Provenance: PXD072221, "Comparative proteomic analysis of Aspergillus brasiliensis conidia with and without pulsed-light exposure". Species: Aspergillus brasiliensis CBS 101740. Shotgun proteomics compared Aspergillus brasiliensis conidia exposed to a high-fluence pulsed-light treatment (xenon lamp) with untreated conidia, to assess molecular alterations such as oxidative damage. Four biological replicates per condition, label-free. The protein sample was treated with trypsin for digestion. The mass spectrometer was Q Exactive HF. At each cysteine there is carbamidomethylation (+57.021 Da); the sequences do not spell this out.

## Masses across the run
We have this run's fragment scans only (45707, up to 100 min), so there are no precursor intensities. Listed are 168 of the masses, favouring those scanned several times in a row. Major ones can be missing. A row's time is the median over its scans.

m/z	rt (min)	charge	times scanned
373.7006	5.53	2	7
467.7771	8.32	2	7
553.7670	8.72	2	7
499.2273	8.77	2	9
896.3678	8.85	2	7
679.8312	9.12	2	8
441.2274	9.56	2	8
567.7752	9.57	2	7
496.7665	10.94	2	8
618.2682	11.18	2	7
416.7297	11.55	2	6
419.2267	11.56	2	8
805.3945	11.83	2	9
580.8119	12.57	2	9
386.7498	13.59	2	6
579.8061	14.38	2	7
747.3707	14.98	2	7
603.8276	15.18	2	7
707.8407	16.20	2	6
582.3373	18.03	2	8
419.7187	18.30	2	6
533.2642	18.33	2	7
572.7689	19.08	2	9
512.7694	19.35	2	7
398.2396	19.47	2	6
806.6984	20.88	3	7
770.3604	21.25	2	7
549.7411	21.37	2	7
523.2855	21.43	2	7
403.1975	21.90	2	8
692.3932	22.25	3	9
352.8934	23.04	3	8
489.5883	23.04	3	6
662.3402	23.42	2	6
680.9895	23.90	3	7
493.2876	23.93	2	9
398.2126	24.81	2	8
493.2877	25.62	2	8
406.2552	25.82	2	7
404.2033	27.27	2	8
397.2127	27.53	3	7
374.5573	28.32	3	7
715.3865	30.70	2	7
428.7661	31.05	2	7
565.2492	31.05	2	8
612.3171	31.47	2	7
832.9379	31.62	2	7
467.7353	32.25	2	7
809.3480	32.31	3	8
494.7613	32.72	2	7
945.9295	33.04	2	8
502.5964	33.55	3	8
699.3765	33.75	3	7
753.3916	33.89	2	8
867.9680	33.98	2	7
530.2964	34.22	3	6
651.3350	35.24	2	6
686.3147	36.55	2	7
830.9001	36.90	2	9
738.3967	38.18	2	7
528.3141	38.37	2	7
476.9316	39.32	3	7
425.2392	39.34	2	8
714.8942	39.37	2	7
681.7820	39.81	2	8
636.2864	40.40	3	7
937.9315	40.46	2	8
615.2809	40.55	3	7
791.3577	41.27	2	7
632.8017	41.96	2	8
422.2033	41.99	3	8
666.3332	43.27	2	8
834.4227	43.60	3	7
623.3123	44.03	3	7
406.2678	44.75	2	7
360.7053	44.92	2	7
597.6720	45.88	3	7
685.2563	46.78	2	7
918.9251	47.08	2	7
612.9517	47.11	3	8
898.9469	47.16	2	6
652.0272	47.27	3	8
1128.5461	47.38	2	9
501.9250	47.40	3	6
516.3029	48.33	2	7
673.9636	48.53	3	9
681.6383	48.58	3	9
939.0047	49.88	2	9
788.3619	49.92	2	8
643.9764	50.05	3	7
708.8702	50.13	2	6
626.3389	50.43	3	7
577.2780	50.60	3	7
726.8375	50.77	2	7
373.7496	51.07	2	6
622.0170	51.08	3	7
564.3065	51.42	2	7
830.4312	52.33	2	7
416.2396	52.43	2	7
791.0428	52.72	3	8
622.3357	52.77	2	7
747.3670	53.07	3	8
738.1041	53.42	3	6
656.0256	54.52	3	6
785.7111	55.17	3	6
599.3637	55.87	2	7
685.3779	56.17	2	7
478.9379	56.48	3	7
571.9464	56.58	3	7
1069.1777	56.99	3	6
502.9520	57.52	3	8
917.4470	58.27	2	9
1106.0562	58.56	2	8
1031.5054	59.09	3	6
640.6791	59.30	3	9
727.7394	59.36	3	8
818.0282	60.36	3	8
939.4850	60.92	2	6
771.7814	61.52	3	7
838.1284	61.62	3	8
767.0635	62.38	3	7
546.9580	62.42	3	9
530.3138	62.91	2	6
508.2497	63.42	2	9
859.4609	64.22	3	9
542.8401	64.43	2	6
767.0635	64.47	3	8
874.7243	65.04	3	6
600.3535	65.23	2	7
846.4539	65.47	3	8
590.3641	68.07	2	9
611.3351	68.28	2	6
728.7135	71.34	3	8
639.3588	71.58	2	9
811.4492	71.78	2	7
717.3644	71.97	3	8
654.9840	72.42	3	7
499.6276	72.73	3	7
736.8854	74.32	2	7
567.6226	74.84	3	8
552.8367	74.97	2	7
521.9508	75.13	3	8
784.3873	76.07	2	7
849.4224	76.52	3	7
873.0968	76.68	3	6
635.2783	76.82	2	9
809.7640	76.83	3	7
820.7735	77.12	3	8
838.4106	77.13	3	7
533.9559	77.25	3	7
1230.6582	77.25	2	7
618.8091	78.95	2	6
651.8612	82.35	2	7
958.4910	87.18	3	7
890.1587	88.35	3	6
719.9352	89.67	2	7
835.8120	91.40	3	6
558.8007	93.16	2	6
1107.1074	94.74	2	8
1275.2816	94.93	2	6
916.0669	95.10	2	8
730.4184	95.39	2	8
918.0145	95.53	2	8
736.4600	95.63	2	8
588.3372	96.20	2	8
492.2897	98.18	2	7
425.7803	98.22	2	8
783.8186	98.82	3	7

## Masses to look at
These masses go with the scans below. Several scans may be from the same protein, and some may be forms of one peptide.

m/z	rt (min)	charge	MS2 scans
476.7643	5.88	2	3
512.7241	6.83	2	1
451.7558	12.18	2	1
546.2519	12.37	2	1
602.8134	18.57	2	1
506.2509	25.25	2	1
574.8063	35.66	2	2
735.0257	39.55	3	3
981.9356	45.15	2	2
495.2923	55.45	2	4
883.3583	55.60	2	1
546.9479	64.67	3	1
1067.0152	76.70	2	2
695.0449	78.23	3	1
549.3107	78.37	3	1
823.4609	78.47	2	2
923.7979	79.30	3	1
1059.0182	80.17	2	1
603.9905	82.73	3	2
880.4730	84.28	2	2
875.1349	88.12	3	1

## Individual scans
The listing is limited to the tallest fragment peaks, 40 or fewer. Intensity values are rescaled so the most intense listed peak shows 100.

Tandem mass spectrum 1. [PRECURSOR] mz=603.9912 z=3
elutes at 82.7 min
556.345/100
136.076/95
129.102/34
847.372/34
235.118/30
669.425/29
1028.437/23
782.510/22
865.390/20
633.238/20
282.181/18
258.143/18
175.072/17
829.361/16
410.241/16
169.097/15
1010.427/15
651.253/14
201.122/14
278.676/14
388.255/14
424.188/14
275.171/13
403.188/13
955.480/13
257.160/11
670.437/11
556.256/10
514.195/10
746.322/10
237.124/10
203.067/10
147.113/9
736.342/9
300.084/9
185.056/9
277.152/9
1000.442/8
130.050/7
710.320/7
Candidates: {"HPWDDITYLLPALQK": 0.99}
Marked peaks:
| m/z | ion |
|---|---|
| 129.102 | y1-H2O |
| 136.076 | imm Y |
| 147.113 | y1 |
| 169.097 | int(PA) |
| 235.118 | b2 |
| 257.160 | y2-H2O |
| 258.143 | y2-NH3 |
| 275.171 | y2 |
| 277.152 | int(YL) |
| 278.676 | y5++ |
| 282.181 | int(LPA) |
| 388.255 | y3 |
| 403.188 | b3-H2O |
| 410.241 | int(PALQ) |
| 424.188 | b7-H2O++ |
| 514.195 | int(PWDD) |
| 556.345 | y5 |
| 633.238 | b5-H2O |
| 651.253 | b5 |
| 669.425 | y6 |
| 746.322 | b6-H2O |
| 782.510 | y7 |
| 847.372 | b7-H2O |
| 865.390 | b7 |
| 1010.427 | b8-H2O |
| 1028.437 | b8 |

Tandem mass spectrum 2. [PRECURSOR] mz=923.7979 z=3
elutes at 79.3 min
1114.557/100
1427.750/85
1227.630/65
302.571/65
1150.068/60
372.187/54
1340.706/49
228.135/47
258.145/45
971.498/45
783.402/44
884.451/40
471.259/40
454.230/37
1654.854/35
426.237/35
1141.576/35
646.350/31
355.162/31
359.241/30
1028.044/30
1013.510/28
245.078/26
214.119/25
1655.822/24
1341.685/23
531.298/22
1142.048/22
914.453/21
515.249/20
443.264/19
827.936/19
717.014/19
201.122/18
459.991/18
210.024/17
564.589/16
Candidates: {"SGLNVDELDTANLSLLTETHATDLAR": 0.99}
Marked peaks:
| m/z | ion |
|---|---|
| 201.122 | int(LS) |
| 214.119 | int(NV) |
| 228.135 | int(LN) |
| 245.078 | int(DE) |
| 258.145 | b3 |
| 355.162 | b4-NH3 |
| 359.241 | y3 |
| 372.187 | b4 |
| 454.230 | b5-NH3 |
| 471.259 | b5 |
| 646.350 | y6 |
| 783.402 | y7 |
| 827.936 | y15++ |
| 884.451 | y8 |
| 971.498 | y18++ |
| 1013.510 | y9 |
| 1028.044 | y19++ |
| 1114.557 | y10 |
| 1141.576 | y21-NH3++ |
| 1150.068 | y21++ |
| 1227.630 | y11 |
| 1340.706 | y12 |
| 1341.685 | y25++ |
| 1427.750 | y13 |
| 1654.854 | y15 |
| 1655.822 | b16 |

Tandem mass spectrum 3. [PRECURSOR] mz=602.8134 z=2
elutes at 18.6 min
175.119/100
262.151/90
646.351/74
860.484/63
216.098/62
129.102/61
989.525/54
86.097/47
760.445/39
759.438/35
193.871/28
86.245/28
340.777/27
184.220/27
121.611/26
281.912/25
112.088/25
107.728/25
Candidates: {"NTETLTTTAPR": 0.99}
Marked peaks:
| m/z | ion |
|---|---|
| 86.097 | imm L/I |
| 112.088 | imm R-NH3 |
| 175.119 | y1 |
| 216.098 | b2 |
| 646.351 | y6 |
| 759.438 | y7 |
| 860.484 | y8 |
| 989.525 | y9 |

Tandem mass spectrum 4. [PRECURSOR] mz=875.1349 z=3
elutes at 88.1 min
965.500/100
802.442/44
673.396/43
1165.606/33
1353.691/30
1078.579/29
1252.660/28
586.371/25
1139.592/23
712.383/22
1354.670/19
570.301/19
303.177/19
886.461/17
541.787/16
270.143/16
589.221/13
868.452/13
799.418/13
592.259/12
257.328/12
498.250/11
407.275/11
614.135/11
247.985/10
Candidates: {"TPTALDISSITGITSSLYESGLLGAR": 0.90}
Marked peaks:
| m/z | ion |
|---|---|
| 270.143 | int(PTA) |
| 303.177 | y3 |
| 586.371 | y6 |
| 673.396 | y7 |
| 712.383 | b7 |
| 799.418 | b8 |
| 802.442 | y8 |
| 868.452 | b9-H2O |
| 886.461 | b9 |
| 965.500 | y9 |
| 1078.579 | y10 |
| 1139.592 | b12-H2O |
| 1165.606 | y11 |
| 1252.660 | y12 |
| 1353.691 | y13 |

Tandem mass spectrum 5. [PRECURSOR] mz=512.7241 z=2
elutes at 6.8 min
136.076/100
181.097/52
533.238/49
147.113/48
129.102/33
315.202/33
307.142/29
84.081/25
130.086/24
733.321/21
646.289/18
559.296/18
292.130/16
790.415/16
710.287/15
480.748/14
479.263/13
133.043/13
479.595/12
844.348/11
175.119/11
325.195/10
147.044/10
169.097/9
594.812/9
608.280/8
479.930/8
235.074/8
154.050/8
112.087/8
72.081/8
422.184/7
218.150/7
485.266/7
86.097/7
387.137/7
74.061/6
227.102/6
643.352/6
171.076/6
Candidates: {"YQAEPECK": 0.98}
Marked peaks:
| m/z | ion |
|---|---|
| 84.081 | imm K-NH3 |
| 129.102 | y1-H2O |
| 130.086 | y1-NH3 |
| 133.043 | imm C(cam) |
| 136.076 | imm Y |
| 147.113 | y1 |
| 227.102 | int(EP) |
| 292.130 | b2 |
| 307.142 | y2 |
| 422.184 | y7-H2O++ |
| 533.238 | y4 |
| 733.321 | y6 |
| 844.348 | y7-NH3 |
Likely co-fragmented peptide: SM[Oxidation]FGRDPAK, 2+, precursor 512.75. Ions: y2 218.150, b2 235.074, y3 315.202, y6 643.352, b6 710.287, y7 790.415

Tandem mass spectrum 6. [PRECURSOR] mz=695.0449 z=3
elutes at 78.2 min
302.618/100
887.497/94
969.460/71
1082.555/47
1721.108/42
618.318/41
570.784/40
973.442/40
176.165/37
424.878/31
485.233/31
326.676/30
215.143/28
Candidates: {"SSHLSLTENLLGVITSSAPR via the M+1 peak": 0.60, "anything else": 0.40}
Marked peaks:
| m/z | ion |
|---|---|
| 485.233 | b9++ |
| 618.318 | y6 |
| 887.497 | y9 |
| 969.460 | b9 |

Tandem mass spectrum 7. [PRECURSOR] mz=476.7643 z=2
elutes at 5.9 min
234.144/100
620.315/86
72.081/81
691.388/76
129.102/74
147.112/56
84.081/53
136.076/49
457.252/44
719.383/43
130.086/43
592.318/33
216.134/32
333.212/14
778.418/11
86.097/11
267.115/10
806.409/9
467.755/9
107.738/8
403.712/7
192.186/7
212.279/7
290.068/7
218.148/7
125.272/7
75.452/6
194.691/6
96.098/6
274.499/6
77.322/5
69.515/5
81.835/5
Candidates: {"RGSVGYVSK": 0.98}
Marked peaks:
| m/z | ion |
|---|---|
| 72.081 | imm V |
| 84.081 | imm K-NH3 |
| 129.102 | y1-H2O |
| 130.086 | y1-NH3 |
| 136.076 | imm Y |
| 147.112 | y1 |
| 216.134 | y2-H2O |
| 234.144 | y2 |
| 333.212 | y3 |
| 403.712 | b8++ |
| 457.252 | b5 |
| 467.755 | p-H2O++ |
| 592.318 | a6 |
| 620.315 | b6 |
| 691.388 | a7 |
| 719.383 | b7 |
| 778.418 | y8-H2O |
| 806.409 | b8 |

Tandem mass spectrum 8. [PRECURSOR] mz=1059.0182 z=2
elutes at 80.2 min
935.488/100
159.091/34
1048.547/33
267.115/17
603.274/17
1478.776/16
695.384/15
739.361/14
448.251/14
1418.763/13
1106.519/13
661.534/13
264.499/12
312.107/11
Candidates: {"MYWGTSETLLPVYQDVSK": 0.60, "anything else": 0.40}
Marked peaks:
| m/z | ion |
|---|---|
| 159.091 | imm W |
| 267.115 | a2 |
| 603.274 | int(PVYQD) |
| 739.361 | y6 |
| 935.488 | y8 |
| 1048.547 | y9 |
| 1478.776 | y13 |

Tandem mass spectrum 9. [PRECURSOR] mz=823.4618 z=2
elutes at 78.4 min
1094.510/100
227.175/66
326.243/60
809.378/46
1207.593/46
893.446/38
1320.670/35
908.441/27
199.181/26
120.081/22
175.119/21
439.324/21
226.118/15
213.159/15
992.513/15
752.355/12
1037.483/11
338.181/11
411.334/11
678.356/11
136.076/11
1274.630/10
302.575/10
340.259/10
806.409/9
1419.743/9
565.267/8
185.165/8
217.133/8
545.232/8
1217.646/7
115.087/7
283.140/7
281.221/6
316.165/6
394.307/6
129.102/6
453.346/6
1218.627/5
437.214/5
Candidates: {"ILVLLGEVGGVEEYR": 0.99}
Marked peaks:
| m/z | ion |
|---|---|
| 136.076 | imm Y |
| 175.119 | y1 |
| 185.165 | int(LV-CO) |
| 199.181 | a2 |
| 213.159 | int(LV) |
| 227.175 | b2 |
| 326.243 | b3 |
| 338.181 | y2 |
| 411.334 | a4 |
| 439.324 | b4 |
| 752.355 | y6 |
| 809.378 | y7 |
| 908.441 | y8 |
| 1037.483 | y9 |
| 1094.510 | y10 |
| 1207.593 | y11 |
| 1320.670 | y12 |
| 1419.743 | y13 |
Likely co-fragmented peptide: VGDPFANDTFQGPQVSQLQFDR, 3+, precursor 822.73. Ions: y3 437.214, y4 565.267, y5 678.356, y6 806.409, y7 893.446, y8 992.513

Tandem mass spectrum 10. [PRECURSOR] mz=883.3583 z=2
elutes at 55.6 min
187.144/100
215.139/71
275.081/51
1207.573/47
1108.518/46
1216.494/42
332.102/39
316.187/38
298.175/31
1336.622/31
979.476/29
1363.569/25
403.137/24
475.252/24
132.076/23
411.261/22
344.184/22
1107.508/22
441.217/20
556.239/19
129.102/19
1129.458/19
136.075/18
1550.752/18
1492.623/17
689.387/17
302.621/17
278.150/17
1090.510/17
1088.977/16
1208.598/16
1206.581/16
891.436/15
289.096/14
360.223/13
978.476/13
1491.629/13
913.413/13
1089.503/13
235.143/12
Candidates: {"NCGAFSSEEVEDYMK": 0.99}
Marked peaks:
| m/z | ion |
|---|---|
| 129.102 | y1-H2O |
| 136.075 | imm Y |
| 275.081 | b2 |
| 278.150 | y2 |
| 289.096 | int(CGA) |
| 332.102 | b3 |
| 403.137 | b4 |
| 441.217 | y3 |
| 556.239 | y4 |
| 1129.458 | y9 |
| 1216.494 | y10 |
| 1363.569 | y11 |
| 1491.629 | y13 |
| 1492.623 | y13 isotope |

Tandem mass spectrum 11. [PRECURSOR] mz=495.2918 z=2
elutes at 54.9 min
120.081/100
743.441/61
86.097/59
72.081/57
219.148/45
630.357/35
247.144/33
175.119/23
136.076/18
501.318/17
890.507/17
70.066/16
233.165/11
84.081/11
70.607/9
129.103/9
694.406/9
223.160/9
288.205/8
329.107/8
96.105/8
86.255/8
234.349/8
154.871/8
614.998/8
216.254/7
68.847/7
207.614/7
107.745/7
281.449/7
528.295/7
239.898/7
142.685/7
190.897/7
Candidates: {"VFTPEKLR": 0.50, "anything else": 0.50}
Marked peaks:
| m/z | ion |
|---|---|
| 70.066 | imm P |
| 72.081 | imm V |
| 84.081 | imm K-NH3 |
| 86.097 | imm L/I |
| 120.081 | imm F |
| 175.119 | y1 |
| 219.148 | a2 |
| 247.144 | b2 |
| 288.205 | y2 |
| 743.441 | y6 |
| 890.507 | y7 |

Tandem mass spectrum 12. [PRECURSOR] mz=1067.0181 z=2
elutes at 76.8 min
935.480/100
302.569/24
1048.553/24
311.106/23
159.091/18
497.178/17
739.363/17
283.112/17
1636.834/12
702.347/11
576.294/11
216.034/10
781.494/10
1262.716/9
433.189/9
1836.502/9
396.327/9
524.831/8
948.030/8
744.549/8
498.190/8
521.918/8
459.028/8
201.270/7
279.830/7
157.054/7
Candidates: {"M[Oxidation]YWGTSETLLPVYQDVSK": 0.90}
Marked peaks:
| m/z | ion |
|---|---|
| 159.091 | imm W |
| 283.112 | a2 |
| 311.106 | b2 |
| 497.178 | b3 |
| 576.294 | y5 |
| 702.347 | int(PVYQDV) |
| 739.363 | y6 |
| 935.480 | y8 |
| 1048.553 | y9 |
| 1262.716 | y11 |
| 1636.834 | y15 |

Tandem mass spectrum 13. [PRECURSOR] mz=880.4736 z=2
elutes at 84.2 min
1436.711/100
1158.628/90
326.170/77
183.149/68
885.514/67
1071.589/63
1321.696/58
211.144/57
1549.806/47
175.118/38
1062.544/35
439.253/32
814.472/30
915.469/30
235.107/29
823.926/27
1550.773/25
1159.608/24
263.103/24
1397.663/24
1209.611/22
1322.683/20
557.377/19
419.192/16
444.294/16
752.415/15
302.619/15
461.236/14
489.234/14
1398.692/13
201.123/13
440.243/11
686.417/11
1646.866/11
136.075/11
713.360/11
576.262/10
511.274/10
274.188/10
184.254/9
Candidates: {"IPIDYSWAQELGLVR": 0.99}
Marked peaks:
| m/z | ion |
|---|---|
| 136.075 | imm Y |
| 175.118 | y1 |
| 183.149 | a2 |
| 211.144 | b2 |
| 274.188 | y2 |
| 326.170 | int(PID) |
| 439.253 | b4 |
| 444.294 | y4 |
| 489.234 | int(PIDY) |
| 557.377 | y5 |
| 576.262 | int(PIDYS) |
| 686.417 | y6 |
| 814.472 | y7 |
| 823.926 | y14++ |
| 885.514 | y8 |
| 1071.589 | y9 |
| 1158.628 | y10 |
| 1321.696 | y11 |
| 1436.711 | y12 |
| 1549.806 | y13 |
| 1646.866 | y14 |

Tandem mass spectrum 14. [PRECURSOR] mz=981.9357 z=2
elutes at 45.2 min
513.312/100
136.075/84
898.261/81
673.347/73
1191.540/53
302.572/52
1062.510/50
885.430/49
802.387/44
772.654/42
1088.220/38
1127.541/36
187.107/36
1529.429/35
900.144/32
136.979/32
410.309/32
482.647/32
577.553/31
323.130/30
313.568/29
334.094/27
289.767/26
Candidates: {"SVYSSTM[Oxidation]ELM[Oxidation]ECPQIR": 0.90}
Marked peaks:
| m/z | ion |
|---|---|
| 136.075 | imm Y |
| 187.107 | b2 |
| 513.312 | y4 |
| 673.347 | y5 |
| 802.387 | y6 |
| 1062.510 | y8 |
| 1191.540 | y9 |

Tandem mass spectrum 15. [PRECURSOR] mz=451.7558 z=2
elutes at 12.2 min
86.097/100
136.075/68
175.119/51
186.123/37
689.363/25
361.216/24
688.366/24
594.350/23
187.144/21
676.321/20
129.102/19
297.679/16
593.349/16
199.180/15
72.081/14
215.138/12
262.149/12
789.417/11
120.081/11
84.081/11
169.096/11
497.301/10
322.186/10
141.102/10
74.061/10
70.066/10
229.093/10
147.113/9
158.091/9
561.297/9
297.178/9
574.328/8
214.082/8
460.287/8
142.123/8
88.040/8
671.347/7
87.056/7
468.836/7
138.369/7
Candidates: {"LTNNVVSR": 0.99}
Marked peaks:
| m/z | ion |
|---|---|
| 72.081 | imm V |
| 74.061 | imm T |
| 86.097 | imm L/I |
| 87.056 | imm N |
| 158.091 | y1-NH3 |
| 175.119 | y1 |
| 187.144 | a2 |
| 215.138 | b2 |
| 229.093 | int(NN) |
| 262.149 | y2 |
| 361.216 | y3 |
| 460.287 | y4 |
| 574.328 | y5 |
| 671.347 | y6-NH3 |
| 688.366 | y6 |
| 789.417 | y7 |

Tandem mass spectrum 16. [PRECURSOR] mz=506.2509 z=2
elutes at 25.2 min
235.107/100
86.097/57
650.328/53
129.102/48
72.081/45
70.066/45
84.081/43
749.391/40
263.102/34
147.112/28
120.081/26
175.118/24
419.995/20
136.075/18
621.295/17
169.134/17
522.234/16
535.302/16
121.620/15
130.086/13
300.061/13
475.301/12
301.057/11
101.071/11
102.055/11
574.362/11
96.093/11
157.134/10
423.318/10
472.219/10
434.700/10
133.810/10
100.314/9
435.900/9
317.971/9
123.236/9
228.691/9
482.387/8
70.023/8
Candidates: {"DFVDTMRK": 0.98}
Marked peaks:
| m/z | ion |
|---|---|
| 72.081 | imm V |
| 84.081 | imm K-NH3 |
| 120.081 | imm F |
| 129.102 | y1-H2O |
| 130.086 | y1-NH3 |
| 147.112 | y1 |
| 235.107 | a2 |
| 263.102 | b2 |
| 535.302 | y4 |
| 650.328 | y5 |
| 749.391 | y6 |

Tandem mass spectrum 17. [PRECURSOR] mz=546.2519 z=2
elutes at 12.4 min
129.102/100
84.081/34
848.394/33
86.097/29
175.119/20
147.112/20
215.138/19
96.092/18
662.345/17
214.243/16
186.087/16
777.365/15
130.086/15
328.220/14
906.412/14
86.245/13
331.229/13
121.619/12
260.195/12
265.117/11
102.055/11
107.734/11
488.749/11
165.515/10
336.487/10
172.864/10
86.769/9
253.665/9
Candidates: {"ANEDTSDALR": 0.90}
Marked peaks:
| m/z | ion |
|---|---|
| 86.097 | imm L/I |
| 102.055 | imm E |
| 175.119 | y1 |
| 186.087 | b2 |
| 662.345 | y6 |
| 777.365 | y7 |
| 906.412 | y8 |

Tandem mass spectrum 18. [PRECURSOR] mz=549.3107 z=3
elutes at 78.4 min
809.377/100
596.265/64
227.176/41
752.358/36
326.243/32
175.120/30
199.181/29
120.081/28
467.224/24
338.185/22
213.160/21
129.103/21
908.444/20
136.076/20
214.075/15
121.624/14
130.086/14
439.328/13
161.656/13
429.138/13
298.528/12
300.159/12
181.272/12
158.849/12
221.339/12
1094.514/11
Same neutral mass as scan 9, at another charge and at about the same time. The peaks in common include scan 9's b3, b4, y1, y2, y6, y7, y8 and y10.
Candidates: {"ILVLLGEVGGVEEYR": 0.99}
Marked peaks:
| m/z | ion |
|---|---|
| 136.076 | imm Y |
| 175.120 | y1 |
| 199.181 | a2 |
| 213.160 | int(LV) |
| 227.176 | b2 |
| 326.243 | b3 |
| 338.185 | y2 |
| 439.328 | b4 |
| 467.224 | y3 |
| 596.265 | y4 |
| 752.358 | y6 |
| 809.377 | y7 |
| 908.444 | y8 |
| 1094.514 | y10 |

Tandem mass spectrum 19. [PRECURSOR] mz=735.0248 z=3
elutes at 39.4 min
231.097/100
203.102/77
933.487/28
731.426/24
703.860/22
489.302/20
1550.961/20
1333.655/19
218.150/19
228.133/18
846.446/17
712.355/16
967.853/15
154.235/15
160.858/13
Candidates: {"TEVQFGHAGASANSDLETAVAK": 0.90}
Marked peaks:
| m/z | ion |
|---|---|
| 203.102 | a2 |
| 218.150 | y2 |
| 228.133 | int(VQ) |
| 231.097 | b2 |
| 489.302 | y5 |
| 731.426 | y7 |
| 846.446 | y8 |
| 933.487 | y9 |
| 1333.655 | y14 |

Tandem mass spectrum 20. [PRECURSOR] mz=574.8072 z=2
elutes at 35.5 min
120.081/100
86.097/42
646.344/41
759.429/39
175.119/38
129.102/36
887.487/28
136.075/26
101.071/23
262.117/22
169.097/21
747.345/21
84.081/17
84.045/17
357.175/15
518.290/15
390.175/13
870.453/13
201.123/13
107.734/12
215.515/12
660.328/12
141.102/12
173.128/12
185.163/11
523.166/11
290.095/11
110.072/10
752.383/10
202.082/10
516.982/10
Candidates: {"FNQLQETLR": 0.99}
Marked peaks:
| m/z | ion |
|---|---|
| 84.045 | imm E-H2O |
| 86.097 | imm L/I |
| 101.071 | imm Q |
| 120.081 | imm F |
| 175.119 | y1 |
| 262.117 | b2 |
| 390.175 | b3 |
| 518.290 | y4 |
| 646.344 | y5 |
| 759.429 | y6 |
| 870.453 | y7-NH3 |
| 887.487 | y7 |

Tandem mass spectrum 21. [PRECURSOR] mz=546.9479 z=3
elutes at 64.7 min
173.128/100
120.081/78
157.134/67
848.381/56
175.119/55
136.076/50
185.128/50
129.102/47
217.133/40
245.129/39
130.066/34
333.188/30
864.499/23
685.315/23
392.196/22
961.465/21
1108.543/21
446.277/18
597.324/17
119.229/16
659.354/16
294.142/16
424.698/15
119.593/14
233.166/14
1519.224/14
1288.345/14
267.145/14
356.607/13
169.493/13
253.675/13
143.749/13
Candidates: {"ALTPFFLYMQHNR via the M+1 peak": 0.99}
Marked peaks:
| m/z | ion |
|---|---|
| 120.081 | imm F |
| 136.076 | imm Y |
| 157.134 | a2 |
| 175.119 | y1 |
| 185.128 | b2 |
| 217.133 | int(PF-CO) |
| 245.129 | int(PF) |
| 392.196 | int(PFF) |
| 424.698 | y6++ |
| 659.354 | b6-H2O |
| 685.315 | y5 |
| 848.381 | y6 |
| 961.465 | y7 |
| 1108.543 | y8 |

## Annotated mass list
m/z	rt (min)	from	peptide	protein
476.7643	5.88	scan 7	RGSVGYVSK	ATP citrate synthase (A0A1L9V0Q9)
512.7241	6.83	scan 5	YQAEPECK	ATP citrate synthase (A0A1L9V0Q9)
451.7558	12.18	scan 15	LTNNVVSR	arginine--tRNA ligase (A0A1L9UXA7)
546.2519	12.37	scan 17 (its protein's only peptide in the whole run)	ANEDTSDALR	Dolichyl-diphosphooligosaccharide--protein glycosyltransferase subunit STT3 (A0A1L9UIP7) (rests on one peptide)
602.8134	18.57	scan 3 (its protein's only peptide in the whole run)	NTETLTTTAPR	Uncharacterized protein (A0A1L9UW08) (rests on one peptide)
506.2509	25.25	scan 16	DFVDTMRK	ATP citrate synthase (A0A1L9V0Q9)
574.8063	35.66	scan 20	FNQLQETLR	L-type lectin-like domain-containing protein (A0A1L9U6E5)
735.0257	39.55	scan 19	TEVQFGHAGASANSDLETAVAK	ATP citrate synthase (A0A1L9V0Q9)
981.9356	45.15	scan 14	SVYSSTM[Oxidation]ELM[Oxidation]ECPQIR	ATP citrate synthase (A0A1L9V0Q9)
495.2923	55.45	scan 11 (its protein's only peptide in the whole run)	VFTPEKLR (uncertain)	ribonuclease Z (A0A1L9URX2), if the peptide is right (rests on one peptide)
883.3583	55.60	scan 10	NCGAFSSEEVEDYMK	ATP citrate synthase (A0A1L9V0Q9)
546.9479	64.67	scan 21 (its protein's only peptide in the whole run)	ALTPFFLYMQHNR via the M+1 peak	HMG box domain-containing protein (A0A1L9UTP6) (rests on one peptide)
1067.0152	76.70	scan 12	M[Oxidation]YWGTSETLLPVYQDVSK	ATP citrate synthase (A0A1L9V0Q9)
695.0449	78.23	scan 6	SSHLSLTENLLGVITSSAPR via the M+1 peak (uncertain)	L-type lectin-like domain-containing protein (A0A1L9U6E5), if the peptide is right
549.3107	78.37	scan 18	ILVLLGEVGGVEEYR	ATP citrate synthase (A0A1L9V0Q9)
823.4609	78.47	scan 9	ILVLLGEVGGVEEYR	ATP citrate synthase (A0A1L9V0Q9)
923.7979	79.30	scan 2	SGLNVDELDTANLSLLTETHATDLAR	arginine--tRNA ligase (A0A1L9UXA7)
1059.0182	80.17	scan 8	MYWGTSETLLPVYQDVSK (uncertain)	ATP citrate synthase (A0A1L9V0Q9), if the peptide is right
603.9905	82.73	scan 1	HPWDDITYLLPALQK	ATP citrate synthase (A0A1L9V0Q9)
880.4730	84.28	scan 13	IPIDYSWAQELGLVR	ATP citrate synthase (A0A1L9V0Q9)
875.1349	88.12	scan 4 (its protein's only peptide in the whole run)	TPTALDISSITGITSSLYESGLLGAR	HMG box domain-containing protein (A0A1L9UTP6) (rests on one peptide)

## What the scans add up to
- Scans 1, 5, 7, 9, 10, 12, 13, 14, 16, 18 and 19: 10 peptides of ATP citrate synthase (ASPBRDRAFT_113236, A0A1L9V0Q9). These scans cover residues 86-103, 122-137, 199-207, 249-271, 299-320, 366-380, 503-510, 584-598 and 631-645 of its 656 residues. Scan 8 may belong here too.
- Scans 2 and 15: 2 peptides of arginine--tRNA ligase (ASPBRDRAFT_26772, A0A1L9UXA7). These scans cover residues 121-128 and 543-568 of its 646 residues.
- Scans 4 and 21: 2 peptides of HMG box domain-containing protein (ASPBRDRAFT_193750, A0A1L9UTP6). These scans cover residues 85-110 and 139-151 of its 333 residues.